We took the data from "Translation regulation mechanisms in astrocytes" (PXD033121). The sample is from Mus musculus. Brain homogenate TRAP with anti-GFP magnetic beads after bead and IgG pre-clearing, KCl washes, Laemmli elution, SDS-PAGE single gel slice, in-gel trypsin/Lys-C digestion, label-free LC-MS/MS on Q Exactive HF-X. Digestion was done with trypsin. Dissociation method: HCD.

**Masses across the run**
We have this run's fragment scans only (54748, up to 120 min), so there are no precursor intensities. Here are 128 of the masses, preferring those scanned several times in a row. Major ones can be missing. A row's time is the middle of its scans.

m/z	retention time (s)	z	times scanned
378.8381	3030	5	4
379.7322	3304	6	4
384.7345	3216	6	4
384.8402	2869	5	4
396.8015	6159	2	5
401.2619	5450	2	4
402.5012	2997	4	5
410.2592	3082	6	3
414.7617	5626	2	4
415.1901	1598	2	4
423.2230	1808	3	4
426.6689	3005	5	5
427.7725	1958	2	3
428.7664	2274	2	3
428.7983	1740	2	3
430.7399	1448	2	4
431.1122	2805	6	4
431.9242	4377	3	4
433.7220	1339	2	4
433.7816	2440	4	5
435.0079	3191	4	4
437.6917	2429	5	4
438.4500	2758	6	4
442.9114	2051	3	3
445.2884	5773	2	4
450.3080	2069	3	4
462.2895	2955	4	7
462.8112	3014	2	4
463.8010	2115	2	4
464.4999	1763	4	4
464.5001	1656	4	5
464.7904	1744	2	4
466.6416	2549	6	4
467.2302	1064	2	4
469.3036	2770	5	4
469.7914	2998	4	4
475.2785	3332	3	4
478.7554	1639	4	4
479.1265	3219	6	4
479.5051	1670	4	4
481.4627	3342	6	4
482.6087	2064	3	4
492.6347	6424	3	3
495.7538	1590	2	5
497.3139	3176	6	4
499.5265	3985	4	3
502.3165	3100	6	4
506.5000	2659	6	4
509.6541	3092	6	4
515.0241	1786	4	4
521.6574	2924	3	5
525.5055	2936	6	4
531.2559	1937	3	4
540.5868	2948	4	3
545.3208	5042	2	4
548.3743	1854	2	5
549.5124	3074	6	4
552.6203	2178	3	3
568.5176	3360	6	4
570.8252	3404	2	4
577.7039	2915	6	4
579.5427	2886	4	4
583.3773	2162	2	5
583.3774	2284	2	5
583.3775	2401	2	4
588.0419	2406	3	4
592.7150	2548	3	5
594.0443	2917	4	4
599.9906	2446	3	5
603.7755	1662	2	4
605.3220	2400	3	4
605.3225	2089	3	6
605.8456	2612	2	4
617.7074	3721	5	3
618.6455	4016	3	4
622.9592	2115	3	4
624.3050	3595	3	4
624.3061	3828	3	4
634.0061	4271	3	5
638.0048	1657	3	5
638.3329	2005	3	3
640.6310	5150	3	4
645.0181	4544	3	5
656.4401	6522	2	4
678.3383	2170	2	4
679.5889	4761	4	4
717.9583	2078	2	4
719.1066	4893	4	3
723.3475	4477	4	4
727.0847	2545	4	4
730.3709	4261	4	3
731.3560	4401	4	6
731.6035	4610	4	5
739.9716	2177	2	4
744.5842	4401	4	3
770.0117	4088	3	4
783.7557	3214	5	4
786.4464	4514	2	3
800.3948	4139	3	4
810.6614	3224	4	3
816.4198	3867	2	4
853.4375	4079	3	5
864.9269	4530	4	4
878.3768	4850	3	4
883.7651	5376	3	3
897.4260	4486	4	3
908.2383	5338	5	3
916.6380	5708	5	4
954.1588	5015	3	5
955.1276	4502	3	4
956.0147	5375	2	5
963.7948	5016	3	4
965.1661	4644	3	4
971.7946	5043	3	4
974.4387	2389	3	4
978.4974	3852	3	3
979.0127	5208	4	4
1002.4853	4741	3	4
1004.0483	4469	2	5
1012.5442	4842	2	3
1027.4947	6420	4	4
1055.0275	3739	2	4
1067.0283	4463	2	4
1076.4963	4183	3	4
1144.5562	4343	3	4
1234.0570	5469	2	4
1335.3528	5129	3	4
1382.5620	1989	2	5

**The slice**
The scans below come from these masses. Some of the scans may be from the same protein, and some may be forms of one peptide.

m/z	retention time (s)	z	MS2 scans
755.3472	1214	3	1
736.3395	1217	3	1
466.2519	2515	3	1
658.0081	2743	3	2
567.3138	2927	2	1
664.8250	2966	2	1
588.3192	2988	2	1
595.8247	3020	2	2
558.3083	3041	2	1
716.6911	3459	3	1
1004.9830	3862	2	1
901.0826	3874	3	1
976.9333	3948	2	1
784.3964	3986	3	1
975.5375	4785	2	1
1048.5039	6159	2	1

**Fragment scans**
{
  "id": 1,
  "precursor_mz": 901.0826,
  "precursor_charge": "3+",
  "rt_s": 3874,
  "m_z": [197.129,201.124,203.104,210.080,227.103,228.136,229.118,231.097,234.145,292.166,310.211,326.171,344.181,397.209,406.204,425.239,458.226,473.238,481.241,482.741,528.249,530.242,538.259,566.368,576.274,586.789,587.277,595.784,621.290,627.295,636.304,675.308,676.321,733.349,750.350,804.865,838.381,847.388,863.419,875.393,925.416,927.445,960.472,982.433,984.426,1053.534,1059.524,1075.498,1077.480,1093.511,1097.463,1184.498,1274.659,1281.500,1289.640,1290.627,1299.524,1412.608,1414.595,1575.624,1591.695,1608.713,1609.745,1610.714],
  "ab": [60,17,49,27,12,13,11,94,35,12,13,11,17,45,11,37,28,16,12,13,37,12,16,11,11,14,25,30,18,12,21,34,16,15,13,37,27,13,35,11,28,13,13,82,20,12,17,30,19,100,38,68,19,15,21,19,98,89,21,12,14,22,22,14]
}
Top candidate: TELNYKNTEPVLDSDGSYFMYSK
Confidence: very high
Fragment annotation: 197.129 -> PV internal; 201.124 -> LD-CO internal; 203.104 -> a2; 227.103 -> EP internal; 228.136 -> LN internal; 229.118 -> LD internal; 231.097 -> b2; 234.145 -> y2; 292.166 -> YK internal; 310.211 -> PVL internal; 326.171 -> b3-H2O; 344.181 -> b3; 397.209 -> y3; 425.239 -> PVLD internal; 458.226 -> b4; 473.238 -> KNTE internal; 482.741 -> b8^2; 528.249 -> y4; 538.259 -> b9-H2O^2; 586.789 -> b10-H2O^2; 587.277 -> b10-NH3^2; 595.784 -> b10^2; 621.290 -> b5; 627.295 -> PVLDSD internal; 675.308 -> y5; 804.865 -> y14^2; 838.381 -> y6; 863.419 -> b7; 925.416 -> y7; 982.433 -> y8; 1075.498 -> b9-H2O; 1093.511 -> b9; 1097.463 -> y9; 1184.498 -> y10; 1281.500 -> y11-H2O; 1289.640 -> b11; 1299.524 -> y11; 1412.608 -> y12; 1591.695 -> y14-NH3; 1608.713 -> y14

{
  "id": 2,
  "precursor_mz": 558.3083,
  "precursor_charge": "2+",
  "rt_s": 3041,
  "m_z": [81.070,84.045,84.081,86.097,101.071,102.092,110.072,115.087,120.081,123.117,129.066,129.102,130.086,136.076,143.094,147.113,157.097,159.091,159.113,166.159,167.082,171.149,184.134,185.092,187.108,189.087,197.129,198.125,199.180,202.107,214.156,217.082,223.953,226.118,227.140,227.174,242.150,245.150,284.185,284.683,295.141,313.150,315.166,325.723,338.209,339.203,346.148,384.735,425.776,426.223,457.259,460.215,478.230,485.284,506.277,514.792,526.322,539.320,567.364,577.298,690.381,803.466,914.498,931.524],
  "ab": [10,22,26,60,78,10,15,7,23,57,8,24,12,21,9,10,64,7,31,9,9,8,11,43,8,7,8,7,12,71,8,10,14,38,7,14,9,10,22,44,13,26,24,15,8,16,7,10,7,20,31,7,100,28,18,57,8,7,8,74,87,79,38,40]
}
Top candidate: SPQLLVYD[Dehydrated]AK
Confidence: high
Fragment annotation: 84.045 -> imm Q-NH3; 84.081 -> imm K-NH3; 86.097 -> imm L/I; 101.071 -> imm Q; 129.102 -> y1-H2O; 130.086 -> y1-NH3; 136.076 -> imm Y; 147.113 -> y1; 157.097 -> a2; 167.082 -> b2-H2O; 185.092 -> b2; 198.125 -> PQ-CO internal; 199.180 -> LL-CO internal; 214.156 -> QL-CO internal; 226.118 -> PQ internal; 227.174 -> LL internal; 242.150 -> QL internal; 295.141 -> b3-H2O; 313.150 -> b3; 315.166 -> y3; 339.203 -> PQL internal; 457.259 -> y8-H2O^2; 460.215 -> y4-H2O; 478.230 -> y4; 506.277 -> y9-NH3^2; 514.792 -> y9^2; 539.320 -> b5; 577.298 -> y5; 690.381 -> y6; 803.466 -> y7; 914.498 -> y8-NH3; 931.524 -> y8

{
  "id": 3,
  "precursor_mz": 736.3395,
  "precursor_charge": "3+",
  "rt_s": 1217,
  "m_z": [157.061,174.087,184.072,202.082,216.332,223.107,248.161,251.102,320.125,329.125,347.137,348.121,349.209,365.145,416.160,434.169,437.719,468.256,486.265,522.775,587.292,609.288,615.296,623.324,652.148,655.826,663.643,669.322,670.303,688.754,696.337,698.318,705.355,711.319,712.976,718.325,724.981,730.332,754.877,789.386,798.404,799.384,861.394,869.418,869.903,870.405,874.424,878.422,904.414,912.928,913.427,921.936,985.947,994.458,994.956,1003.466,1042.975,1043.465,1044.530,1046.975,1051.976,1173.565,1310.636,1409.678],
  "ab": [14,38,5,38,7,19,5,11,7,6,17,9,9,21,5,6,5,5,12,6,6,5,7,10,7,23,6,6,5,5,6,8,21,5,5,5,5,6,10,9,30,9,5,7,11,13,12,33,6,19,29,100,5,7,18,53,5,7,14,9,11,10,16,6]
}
Top candidate: NSYSC[Carbamidomethyl]SVVHEGLHNHHTTK
Confidence: very high
Fragment annotation: 174.087 -> a2; 184.072 -> b2-H2O; 202.082 -> b2; 223.107 -> SY-CO internal; 248.161 -> y2; 251.102 -> SY internal; 347.137 -> b3-H2O; 348.121 -> b3-NH3; 349.209 -> y3; 365.145 -> b3; 434.169 -> b4-H2O; 437.719 -> y7^2; 468.256 -> y4-H2O; 486.265 -> y4; 522.775 -> y9^2; 587.292 -> y10^2; 623.324 -> y5; 655.826 -> y11^2; 705.355 -> y12^2; 730.332 -> precursor-H2O^3; 798.404 -> y14^2; 869.418 -> y15-H2O^2; 869.903 -> y15-NH3^2; 870.405 -> y15-NH3^2 iso1; 874.424 -> y7; 878.422 -> y15^2; 912.928 -> y16-H2O^2; 913.427 -> y16-NH3^2; 921.936 -> y16^2; 994.458 -> y17-H2O^2; 994.956 -> y17-NH3^2; 1003.466 -> y17^2; 1044.530 -> y9; 1046.975 -> y18^2; 1173.565 -> y10; 1310.636 -> y11

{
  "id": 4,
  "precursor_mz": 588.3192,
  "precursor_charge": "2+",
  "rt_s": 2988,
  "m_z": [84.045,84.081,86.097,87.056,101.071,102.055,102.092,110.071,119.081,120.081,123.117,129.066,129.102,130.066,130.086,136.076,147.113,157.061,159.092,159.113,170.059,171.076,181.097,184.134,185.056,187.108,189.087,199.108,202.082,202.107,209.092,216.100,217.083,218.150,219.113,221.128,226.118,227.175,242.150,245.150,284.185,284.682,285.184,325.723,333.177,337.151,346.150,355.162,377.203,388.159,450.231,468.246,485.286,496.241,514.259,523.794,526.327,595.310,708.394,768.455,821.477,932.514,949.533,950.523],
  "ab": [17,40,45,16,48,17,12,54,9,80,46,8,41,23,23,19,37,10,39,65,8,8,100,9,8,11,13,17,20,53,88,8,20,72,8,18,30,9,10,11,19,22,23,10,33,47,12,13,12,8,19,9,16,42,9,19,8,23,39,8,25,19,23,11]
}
Top candidate: [Acetyl]-SPQLLVYDAK
Confidence: high
Fragment annotation: 84.045 -> imm Q-NH3; 84.081 -> imm K-NH3; 86.097 -> imm L/I; 101.071 -> imm Q; 102.055 -> a1; 129.102 -> y1-H2O; 130.086 -> y1-NH3; 136.076 -> imm Y; 147.113 -> y1; 199.108 -> a2; 209.092 -> b2-H2O; 218.150 -> y2; 333.177 -> y3; 337.151 -> b3-H2O; 355.162 -> b3; 450.231 -> b4-H2O; 468.246 -> b4; 496.241 -> y4; 523.794 -> y9^2; 595.310 -> y5; 708.394 -> y6; 821.477 -> y7; 932.514 -> y8-NH3; 949.533 -> y8

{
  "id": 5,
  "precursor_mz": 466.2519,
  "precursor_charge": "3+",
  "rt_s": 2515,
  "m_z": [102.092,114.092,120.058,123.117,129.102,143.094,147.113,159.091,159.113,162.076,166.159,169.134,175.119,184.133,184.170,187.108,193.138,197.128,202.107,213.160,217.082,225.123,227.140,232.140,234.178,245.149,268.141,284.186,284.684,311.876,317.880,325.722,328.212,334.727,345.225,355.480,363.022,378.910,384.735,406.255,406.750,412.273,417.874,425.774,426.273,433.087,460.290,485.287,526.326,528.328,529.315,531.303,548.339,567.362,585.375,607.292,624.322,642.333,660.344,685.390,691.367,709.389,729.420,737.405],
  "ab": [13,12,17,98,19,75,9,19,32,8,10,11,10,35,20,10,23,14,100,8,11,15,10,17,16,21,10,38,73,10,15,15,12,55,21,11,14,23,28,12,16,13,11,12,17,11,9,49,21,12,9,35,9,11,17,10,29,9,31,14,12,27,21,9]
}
Top candidate: QRPGQGLEWIGR
Confidence: high
Fragment annotation: 159.091 -> imm W; 175.119 -> y1; 232.140 -> y2; 268.141 -> b2-NH3; 345.225 -> y3; 531.303 -> y4; 607.292 -> b6-NH3; 624.322 -> b6; 642.333 -> y5-H2O; 660.344 -> y5; 737.405 -> b7

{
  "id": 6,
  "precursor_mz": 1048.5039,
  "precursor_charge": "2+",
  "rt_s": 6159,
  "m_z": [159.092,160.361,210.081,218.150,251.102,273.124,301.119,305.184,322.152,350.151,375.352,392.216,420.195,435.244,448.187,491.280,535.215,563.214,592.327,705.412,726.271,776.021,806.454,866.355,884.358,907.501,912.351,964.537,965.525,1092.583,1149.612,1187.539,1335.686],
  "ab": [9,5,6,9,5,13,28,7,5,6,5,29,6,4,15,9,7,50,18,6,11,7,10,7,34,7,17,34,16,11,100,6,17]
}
Top candidate: SYGYFDVWGAGTTVTVSSAK
Confidence: high
Fragment annotation: 159.092 -> imm W; 218.150 -> y2; 251.102 -> b2; 305.184 -> y3; 392.216 -> y4; 491.280 -> y5; 592.327 -> y6

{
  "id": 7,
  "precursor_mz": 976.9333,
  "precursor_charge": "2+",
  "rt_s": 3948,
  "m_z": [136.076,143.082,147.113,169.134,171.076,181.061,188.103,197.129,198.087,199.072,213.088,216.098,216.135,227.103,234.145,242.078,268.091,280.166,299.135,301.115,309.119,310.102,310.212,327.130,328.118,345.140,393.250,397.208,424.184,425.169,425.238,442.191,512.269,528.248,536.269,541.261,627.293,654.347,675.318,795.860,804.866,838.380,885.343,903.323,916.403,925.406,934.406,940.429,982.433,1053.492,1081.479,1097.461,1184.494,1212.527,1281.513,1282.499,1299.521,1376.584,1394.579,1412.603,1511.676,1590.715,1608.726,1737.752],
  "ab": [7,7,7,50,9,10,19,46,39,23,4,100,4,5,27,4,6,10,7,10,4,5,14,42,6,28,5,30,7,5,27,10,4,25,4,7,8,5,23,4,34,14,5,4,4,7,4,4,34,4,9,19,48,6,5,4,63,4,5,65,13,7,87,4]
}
Against scan 1, the neutral mass is about 748.37 Da lighter. Recurring here: scan 1's y7, y8, y9, y10, y11, y12, y14 and y14^2. Shifted by that mass: scan 1's b9 to 345.140 (b3 here), b11 to 541.261 (b5 here).
Top candidate: NTEPVLDSDGSYFMYSK
Confidence: very high
Fragment annotation: 136.076 -> imm Y; 147.113 -> y1; 169.134 -> PV-CO internal; 188.103 -> a2; 197.129 -> PV internal; 198.087 -> b2-H2O; 199.072 -> b2-NH3; 216.098 -> b2; 216.135 -> y2-H2O; 227.103 -> EP internal; 234.145 -> y2; 310.212 -> PVL internal; 327.130 -> b3-H2O; 345.140 -> b3; 397.208 -> y3; 424.184 -> b4-H2O; 425.169 -> b4-NH3; 425.238 -> PVLD internal; 442.191 -> b4; 512.269 -> PVLDS internal; 528.248 -> y4; 541.261 -> b5; 654.347 -> b6; 675.318 -> y5; 795.860 -> y14-H2O^2; 804.866 -> y14^2; 838.380 -> y6; 925.406 -> y7; 982.433 -> y8; 1097.461 -> y9; 1184.494 -> y10; 1281.513 -> y11-H2O; 1282.499 -> y11-NH3; 1299.521 -> y11; 1412.603 -> y12; 1511.676 -> y13; 1590.715 -> y14-H2O; 1608.726 -> y14; 1737.752 -> y15

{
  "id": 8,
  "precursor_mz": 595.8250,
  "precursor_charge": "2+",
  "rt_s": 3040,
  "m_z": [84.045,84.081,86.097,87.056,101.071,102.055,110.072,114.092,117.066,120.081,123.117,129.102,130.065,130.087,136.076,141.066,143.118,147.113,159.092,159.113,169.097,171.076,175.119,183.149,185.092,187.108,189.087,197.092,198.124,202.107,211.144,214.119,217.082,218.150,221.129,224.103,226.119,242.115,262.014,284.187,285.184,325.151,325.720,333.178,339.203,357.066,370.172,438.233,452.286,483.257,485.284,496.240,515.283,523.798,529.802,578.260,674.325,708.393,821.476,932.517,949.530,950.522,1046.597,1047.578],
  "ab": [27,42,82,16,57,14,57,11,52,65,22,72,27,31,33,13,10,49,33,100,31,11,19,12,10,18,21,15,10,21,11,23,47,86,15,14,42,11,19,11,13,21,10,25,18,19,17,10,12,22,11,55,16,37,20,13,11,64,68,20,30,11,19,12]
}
Relative to scan 4, the neutral mass is about 15.01 Da heavier. Recurring here: scan 4's y1, y2, y3, y4, y6, y7, y8 and y9^2. Shifted by that mass: that scan's b3 to 370.172, b4 to 483.257.
Top candidate: [Carbamidomethyl]-SPQLLVYDAK
Confidence: high
Fragment annotation: 84.045 -> imm Q-NH3; 84.081 -> imm K-NH3; 86.097 -> imm L/I; 101.071 -> imm Q; 117.066 -> a1; 129.102 -> y1-H2O; 130.087 -> y1-NH3; 136.076 -> imm Y; 147.113 -> y1; 198.124 -> PQ-CO internal; 214.119 -> a2; 218.150 -> y2; 224.103 -> b2-H2O; 226.119 -> PQ internal; 242.115 -> b2; 333.178 -> y3; 339.203 -> PQL internal; 370.172 -> b3; 452.286 -> PQLL internal; 483.257 -> b4; 496.240 -> y4; 515.283 -> y9-NH3^2; 523.798 -> y9^2; 708.393 -> y6; 821.476 -> y7; 932.517 -> y8-NH3; 949.530 -> y8; 1046.597 -> y9

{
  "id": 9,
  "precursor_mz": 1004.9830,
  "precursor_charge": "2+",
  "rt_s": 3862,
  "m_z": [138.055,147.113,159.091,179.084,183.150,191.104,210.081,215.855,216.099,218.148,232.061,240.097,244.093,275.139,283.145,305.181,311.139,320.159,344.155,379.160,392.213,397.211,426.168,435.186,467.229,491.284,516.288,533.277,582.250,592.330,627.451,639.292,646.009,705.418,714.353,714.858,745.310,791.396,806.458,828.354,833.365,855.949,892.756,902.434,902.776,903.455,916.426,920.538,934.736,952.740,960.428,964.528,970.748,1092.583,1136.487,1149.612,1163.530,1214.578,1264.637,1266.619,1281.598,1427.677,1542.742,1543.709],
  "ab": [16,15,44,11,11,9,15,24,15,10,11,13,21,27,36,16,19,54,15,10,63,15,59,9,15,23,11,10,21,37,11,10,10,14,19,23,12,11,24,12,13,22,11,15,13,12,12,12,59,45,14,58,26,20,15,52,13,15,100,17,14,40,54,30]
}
Against scan 6, the neutral mass is about 87.04 Da lighter. Recurring here: scan 6's y2, y3, y4, y5 and y6.
Top candidate: YGYFDVWGAGTTVTVSSAK
Confidence: high
Fragment annotation: 147.113 -> y1; 159.091 -> imm W; 218.148 -> y2; 305.181 -> y3; 392.213 -> y4; 426.168 -> YFD internal; 491.284 -> y5; 592.330 -> y6; 745.310 -> b6; 1264.637 -> y13

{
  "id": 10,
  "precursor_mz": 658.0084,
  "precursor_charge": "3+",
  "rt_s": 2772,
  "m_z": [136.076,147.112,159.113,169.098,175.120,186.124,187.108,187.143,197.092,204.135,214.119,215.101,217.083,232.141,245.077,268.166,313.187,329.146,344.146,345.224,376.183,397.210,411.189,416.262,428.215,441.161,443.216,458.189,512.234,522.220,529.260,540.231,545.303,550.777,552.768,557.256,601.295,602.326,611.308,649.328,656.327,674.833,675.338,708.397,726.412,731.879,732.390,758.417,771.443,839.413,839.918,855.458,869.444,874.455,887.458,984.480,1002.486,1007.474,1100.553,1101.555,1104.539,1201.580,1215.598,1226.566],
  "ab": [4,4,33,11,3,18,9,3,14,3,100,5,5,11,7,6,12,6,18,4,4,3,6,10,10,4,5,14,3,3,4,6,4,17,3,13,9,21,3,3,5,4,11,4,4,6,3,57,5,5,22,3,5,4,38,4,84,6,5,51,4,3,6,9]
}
Top candidate: APQVYVLPPPEEEM[Oxidation]TKK
Confidence: low
Fragment annotation: 136.076 -> imm Y; 147.112 -> y1; 169.098 -> b2; 552.768 -> y9^2; 601.295 -> y10^2; 649.328 -> y11-NH3^2; 771.443 -> b7; 1007.474 -> y8; 1201.580 -> y10

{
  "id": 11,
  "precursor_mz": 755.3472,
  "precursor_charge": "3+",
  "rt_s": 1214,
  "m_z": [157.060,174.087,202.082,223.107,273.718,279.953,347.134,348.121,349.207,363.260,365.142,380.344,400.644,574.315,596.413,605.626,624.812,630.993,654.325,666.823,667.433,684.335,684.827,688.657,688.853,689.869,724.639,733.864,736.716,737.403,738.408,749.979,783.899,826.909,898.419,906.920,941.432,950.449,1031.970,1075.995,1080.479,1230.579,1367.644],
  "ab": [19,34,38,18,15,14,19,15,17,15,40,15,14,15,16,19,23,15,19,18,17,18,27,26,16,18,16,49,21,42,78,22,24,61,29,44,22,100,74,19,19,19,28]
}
Top candidate: NSYSC[Carbamidomethyl]SVVHEGLH[Carbamidomethyl]NHHTTK
Confidence: very low
Other possibilities: NSYSC[Carbamidomethyl]SVVHEGLHNH[Carbamidomethyl]HTTK (very low); NSYSC[Carbamidomethyl]SVVHEGLHNHH[Carbamidomethyl]TTK (very low); NSYSC[Carbamidomethyl]SVVHE[Carbamidomethyl]GLHNHHTTK (very low)
Localization is not certain.
Fragment annotation (best match): 174.087 -> a2; 202.082 -> b2; 347.134 -> b3-H2O; 348.121 -> b3-NH3; 349.207 -> y3; 365.142 -> b3; 684.335 -> y11^2; 733.864 -> y12^2; 826.909 -> y14^2; 898.419 -> y15-NH3^2; 906.920 -> y15^2; 941.432 -> y16-H2O^2; 950.449 -> y16^2; 1031.970 -> y17^2; 1230.579 -> y10; 1367.644 -> y11

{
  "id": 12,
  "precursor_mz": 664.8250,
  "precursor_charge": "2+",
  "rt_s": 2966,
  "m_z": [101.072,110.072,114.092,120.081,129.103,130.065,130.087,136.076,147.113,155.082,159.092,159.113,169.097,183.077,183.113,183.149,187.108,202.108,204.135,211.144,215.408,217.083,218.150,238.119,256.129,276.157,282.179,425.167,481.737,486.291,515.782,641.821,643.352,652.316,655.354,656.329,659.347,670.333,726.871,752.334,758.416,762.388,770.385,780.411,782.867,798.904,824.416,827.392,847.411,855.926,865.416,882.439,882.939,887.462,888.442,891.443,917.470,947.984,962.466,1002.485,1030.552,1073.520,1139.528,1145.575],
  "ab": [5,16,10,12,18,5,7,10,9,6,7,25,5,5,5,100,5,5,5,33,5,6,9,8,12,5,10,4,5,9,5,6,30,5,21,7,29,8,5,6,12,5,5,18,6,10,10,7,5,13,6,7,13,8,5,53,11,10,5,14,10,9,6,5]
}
Top candidate: [Acetyl]-VNADEVGGEALGR
Confidence: very low
Fragment annotation: 114.092 -> a1; 238.119 -> b2-H2O; 256.129 -> b2; 425.167 -> b4-NH3; 659.347 -> y7; 758.416 -> y8; 887.462 -> y9; 1002.485 -> y10; 1073.520 -> y11

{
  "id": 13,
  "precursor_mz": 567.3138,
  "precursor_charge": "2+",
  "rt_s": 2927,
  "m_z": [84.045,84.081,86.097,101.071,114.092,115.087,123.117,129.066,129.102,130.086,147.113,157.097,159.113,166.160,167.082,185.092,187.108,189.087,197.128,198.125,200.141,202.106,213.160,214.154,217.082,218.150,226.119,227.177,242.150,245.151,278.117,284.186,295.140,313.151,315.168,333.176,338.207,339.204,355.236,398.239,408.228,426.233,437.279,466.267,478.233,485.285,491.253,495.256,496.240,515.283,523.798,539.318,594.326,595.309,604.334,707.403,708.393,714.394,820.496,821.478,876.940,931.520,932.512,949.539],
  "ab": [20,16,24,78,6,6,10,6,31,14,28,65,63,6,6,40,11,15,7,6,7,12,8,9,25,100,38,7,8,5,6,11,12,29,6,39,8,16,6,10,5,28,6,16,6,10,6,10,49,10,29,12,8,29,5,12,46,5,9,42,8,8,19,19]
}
Against scan 8, this peptide measures about 57.02 Da lighter. Recurring here: that scan's y1, y2, y3, y4, y6, y7, y8 and y9^2. Moved by the same mass: that scan's b2 to 185.092, b3 to 313.151, b4 to 426.233.
Top candidate: SPQLLVYDAK
Confidence: very high
Fragment annotation: 84.045 -> imm Q-NH3; 84.081 -> imm K-NH3; 86.097 -> imm L/I; 101.071 -> imm Q; 129.102 -> y1-H2O; 130.086 -> y1-NH3; 147.113 -> y1; 157.097 -> a2; 167.082 -> b2-H2O; 185.092 -> b2; 198.125 -> PQ-CO internal; 200.141 -> y2-H2O; 213.160 -> LV internal; 214.154 -> QL-CO internal; 218.150 -> y2; 226.119 -> PQ internal; 227.177 -> LL internal; 242.150 -> QL internal; 295.140 -> b3-H2O; 313.151 -> b3; 315.168 -> y3-H2O; 333.176 -> y3; 339.204 -> PQL internal; 355.236 -> QLL internal; 398.239 -> a4; 408.228 -> b4-H2O; 426.233 -> b4; 466.267 -> y8-H2O^2; 478.233 -> y4-H2O; 491.253 -> LVYD internal; 496.240 -> y4; 515.283 -> y9-NH3^2; 523.798 -> y9^2; 539.318 -> b5; 595.309 -> y5; 708.393 -> y6; 821.478 -> y7; 931.520 -> y8-H2O; 932.512 -> y8-NH3; 949.539 -> y8

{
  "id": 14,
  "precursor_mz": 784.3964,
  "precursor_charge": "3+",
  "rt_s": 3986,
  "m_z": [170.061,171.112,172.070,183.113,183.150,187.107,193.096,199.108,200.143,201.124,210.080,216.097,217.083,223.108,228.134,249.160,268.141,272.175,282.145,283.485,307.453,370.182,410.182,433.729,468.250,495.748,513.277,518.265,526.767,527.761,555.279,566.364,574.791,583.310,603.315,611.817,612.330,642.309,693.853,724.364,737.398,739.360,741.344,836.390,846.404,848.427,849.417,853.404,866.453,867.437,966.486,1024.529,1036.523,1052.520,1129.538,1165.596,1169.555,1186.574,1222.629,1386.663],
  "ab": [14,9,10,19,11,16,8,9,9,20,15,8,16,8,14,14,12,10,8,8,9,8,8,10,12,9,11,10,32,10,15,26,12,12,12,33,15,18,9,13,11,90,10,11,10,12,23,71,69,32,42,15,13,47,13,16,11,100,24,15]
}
Top candidate: QRPGQGLEWIGYINPSSGYTK
Confidence: very high
Fragment annotation: 171.112 -> GL internal; 228.134 -> IN internal; 268.141 -> b2-NH3; 370.182 -> y7^2; 433.729 -> b8^2; 468.250 -> y4; 526.767 -> b9^2; 555.279 -> y5; 574.791 -> b10-NH3^2; 583.310 -> b10^2; 603.315 -> b11-NH3^2; 611.817 -> b11^2; 642.309 -> y6; 737.398 -> b7; 739.360 -> y7; 836.390 -> y8-NH3; 848.427 -> b8-H2O; 849.417 -> b8-NH3; 853.404 -> y8; 866.453 -> b8; 966.486 -> y9; 1024.529 -> a9; 1052.520 -> b9; 1129.538 -> y10; 1165.596 -> b10; 1169.555 -> y11-NH3; 1186.574 -> y11; 1222.629 -> b11

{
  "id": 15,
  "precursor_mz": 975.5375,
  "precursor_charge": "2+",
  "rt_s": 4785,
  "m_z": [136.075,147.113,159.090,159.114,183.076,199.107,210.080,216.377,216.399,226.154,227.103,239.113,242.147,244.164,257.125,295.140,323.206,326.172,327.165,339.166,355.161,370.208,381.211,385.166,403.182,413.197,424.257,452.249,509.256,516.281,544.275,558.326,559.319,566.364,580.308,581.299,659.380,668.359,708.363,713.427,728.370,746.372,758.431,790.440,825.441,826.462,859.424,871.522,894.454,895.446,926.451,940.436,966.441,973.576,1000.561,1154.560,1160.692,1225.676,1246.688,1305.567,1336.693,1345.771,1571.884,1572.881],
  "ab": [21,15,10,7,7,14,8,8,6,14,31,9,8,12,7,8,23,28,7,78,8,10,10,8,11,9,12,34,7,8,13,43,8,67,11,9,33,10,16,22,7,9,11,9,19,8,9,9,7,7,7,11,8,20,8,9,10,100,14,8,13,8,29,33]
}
Top candidate: QVQLQQPGAELVTPGASVK
Confidence: low
Fragment annotation: 147.113 -> y1; 327.165 -> TPGA internal; 339.166 -> b3-NH3; 355.161 -> PGAE internal; 370.208 -> QLQ internal; 452.249 -> b4-NH3; 558.326 -> y6; 580.308 -> b5-NH3; 659.380 -> y7; 668.359 -> y14-H2O^2; 708.363 -> b6-NH3; 758.431 -> y8; 871.522 -> y9; 1000.561 -> y10; 1225.676 -> y13; 1336.693 -> y14-NH3

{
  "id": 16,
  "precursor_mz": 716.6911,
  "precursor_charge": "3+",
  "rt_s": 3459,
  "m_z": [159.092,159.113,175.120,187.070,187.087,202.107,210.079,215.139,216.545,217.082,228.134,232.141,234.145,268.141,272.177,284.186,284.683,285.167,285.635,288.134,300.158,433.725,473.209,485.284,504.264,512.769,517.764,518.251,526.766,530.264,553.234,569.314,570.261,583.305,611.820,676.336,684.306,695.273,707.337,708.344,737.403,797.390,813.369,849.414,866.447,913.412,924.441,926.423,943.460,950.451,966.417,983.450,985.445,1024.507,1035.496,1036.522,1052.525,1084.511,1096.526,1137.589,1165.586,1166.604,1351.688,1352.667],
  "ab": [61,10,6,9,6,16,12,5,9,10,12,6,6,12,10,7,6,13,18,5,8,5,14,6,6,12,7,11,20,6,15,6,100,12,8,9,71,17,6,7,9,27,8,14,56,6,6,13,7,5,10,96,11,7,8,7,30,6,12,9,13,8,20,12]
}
Compared with scan 5, the neutral mass is about 751.32 Da heavier. The peaks in common include that scan's b7. Shifted by that mass: scan 5's y1 to 926.423 (y8 here), y2 to 983.450 (y9 here), y3 to 1096.526 (y10 here).
Top candidate: QRPGQGLEWIGRIHPSDSD
Confidence: high
Fragment annotation: 159.092 -> imm W; 268.141 -> b2-NH3; 285.167 -> b2; 433.725 -> b8^2; 517.764 -> b9-H2O^2; 518.251 -> b9-NH3^2; 526.766 -> b9^2; 583.305 -> b10^2; 611.820 -> b11^2; 737.403 -> b7; 849.414 -> b8-NH3; 866.447 -> b8; 926.423 -> y8; 966.417 -> y9-NH3; 983.450 -> y9; 1035.496 -> b9-NH3; 1052.525 -> b9; 1096.526 -> y10

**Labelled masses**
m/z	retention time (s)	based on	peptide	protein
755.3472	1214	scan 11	NSYSC[Carbamidomethyl]SVVHEGLH[Carbamidomethyl]NHHTTK (only a guess)	Igh (or a close relative), if the peptide is right
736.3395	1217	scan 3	NSYSC[Carbamidomethyl]SVVHEGLHNHHTTK	Igh (or a close relative)
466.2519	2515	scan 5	QRPGQGLEWIGR	IgM heavy chain VDJ region (X5J5T7)
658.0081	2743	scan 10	APQVYVLPPPEEEM[Oxidation]TKK (only a guess)	Igh (or a close relative), if the peptide is right
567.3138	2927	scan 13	SPQLLVYDAK	Ig kappa chain V-V region MOPC 149 (P01636)
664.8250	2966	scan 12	[Acetyl]-VNADEVGGEALGR (only a guess)	Hbb-bs, if the peptide is right
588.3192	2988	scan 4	[Acetyl]-SPQLLVYDAK	Ig kappa chain V-V region MOPC 149 (P01636)
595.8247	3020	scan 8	[Carbamidomethyl]-SPQLLVYDAK	Ig kappa chain V-V region MOPC 149 (P01636)
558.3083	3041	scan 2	SPQLLVYD[Dehydrated]AK	Ig kappa chain V-V region MOPC 149 (P01636)
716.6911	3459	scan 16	QRPGQGLEWIGRIHPSDSD	IgM heavy chain VDJ region (X5J5T7)
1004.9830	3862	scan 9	YGYFDVWGAGTTVTVSSAK	Anti-H5N1 hemagglutinin monoclonal anitbody H5M9 heavy chain (U5LP42)
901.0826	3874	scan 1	TELNYKNTEPVLDSDGSYFMYSK	Igh (or a close relative)
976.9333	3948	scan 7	NTEPVLDSDGSYFMYSK	Igh (or a close relative)
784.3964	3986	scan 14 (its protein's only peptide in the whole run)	QRPGQGLEWIGYINPSSGYTK	Ighv1-4 (rests on one peptide)
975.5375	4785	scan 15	QVQLQQPGAELVTPGASVK (only a guess)	-
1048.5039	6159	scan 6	SYGYFDVWGAGTTVTVSSAK	Anti-H5N1 hemagglutinin monoclonal anitbody H5M9 heavy chain (U5LP42)

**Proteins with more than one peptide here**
- Scans 1, 3 and 7: 3 peptides of Igh protein (Igh, Q6PJB2). These scans cover residues 405-427 and 439-457 of its 465 residues. Each could also come from a close relative. Scans 10 and 11 may belong here too.
- Scans 5 and 16: 2 peptides of IgM heavy chain VDJ region (X5J5T7). These scans cover residues 20-38 of its 100 residues.
- Scans 6 and 9: 2 peptides of Anti-H5N1 hemagglutinin monoclonal anitbody H5M9 heavy chain (U5LP42). These scans cover residues 122-141 of its 463 residues.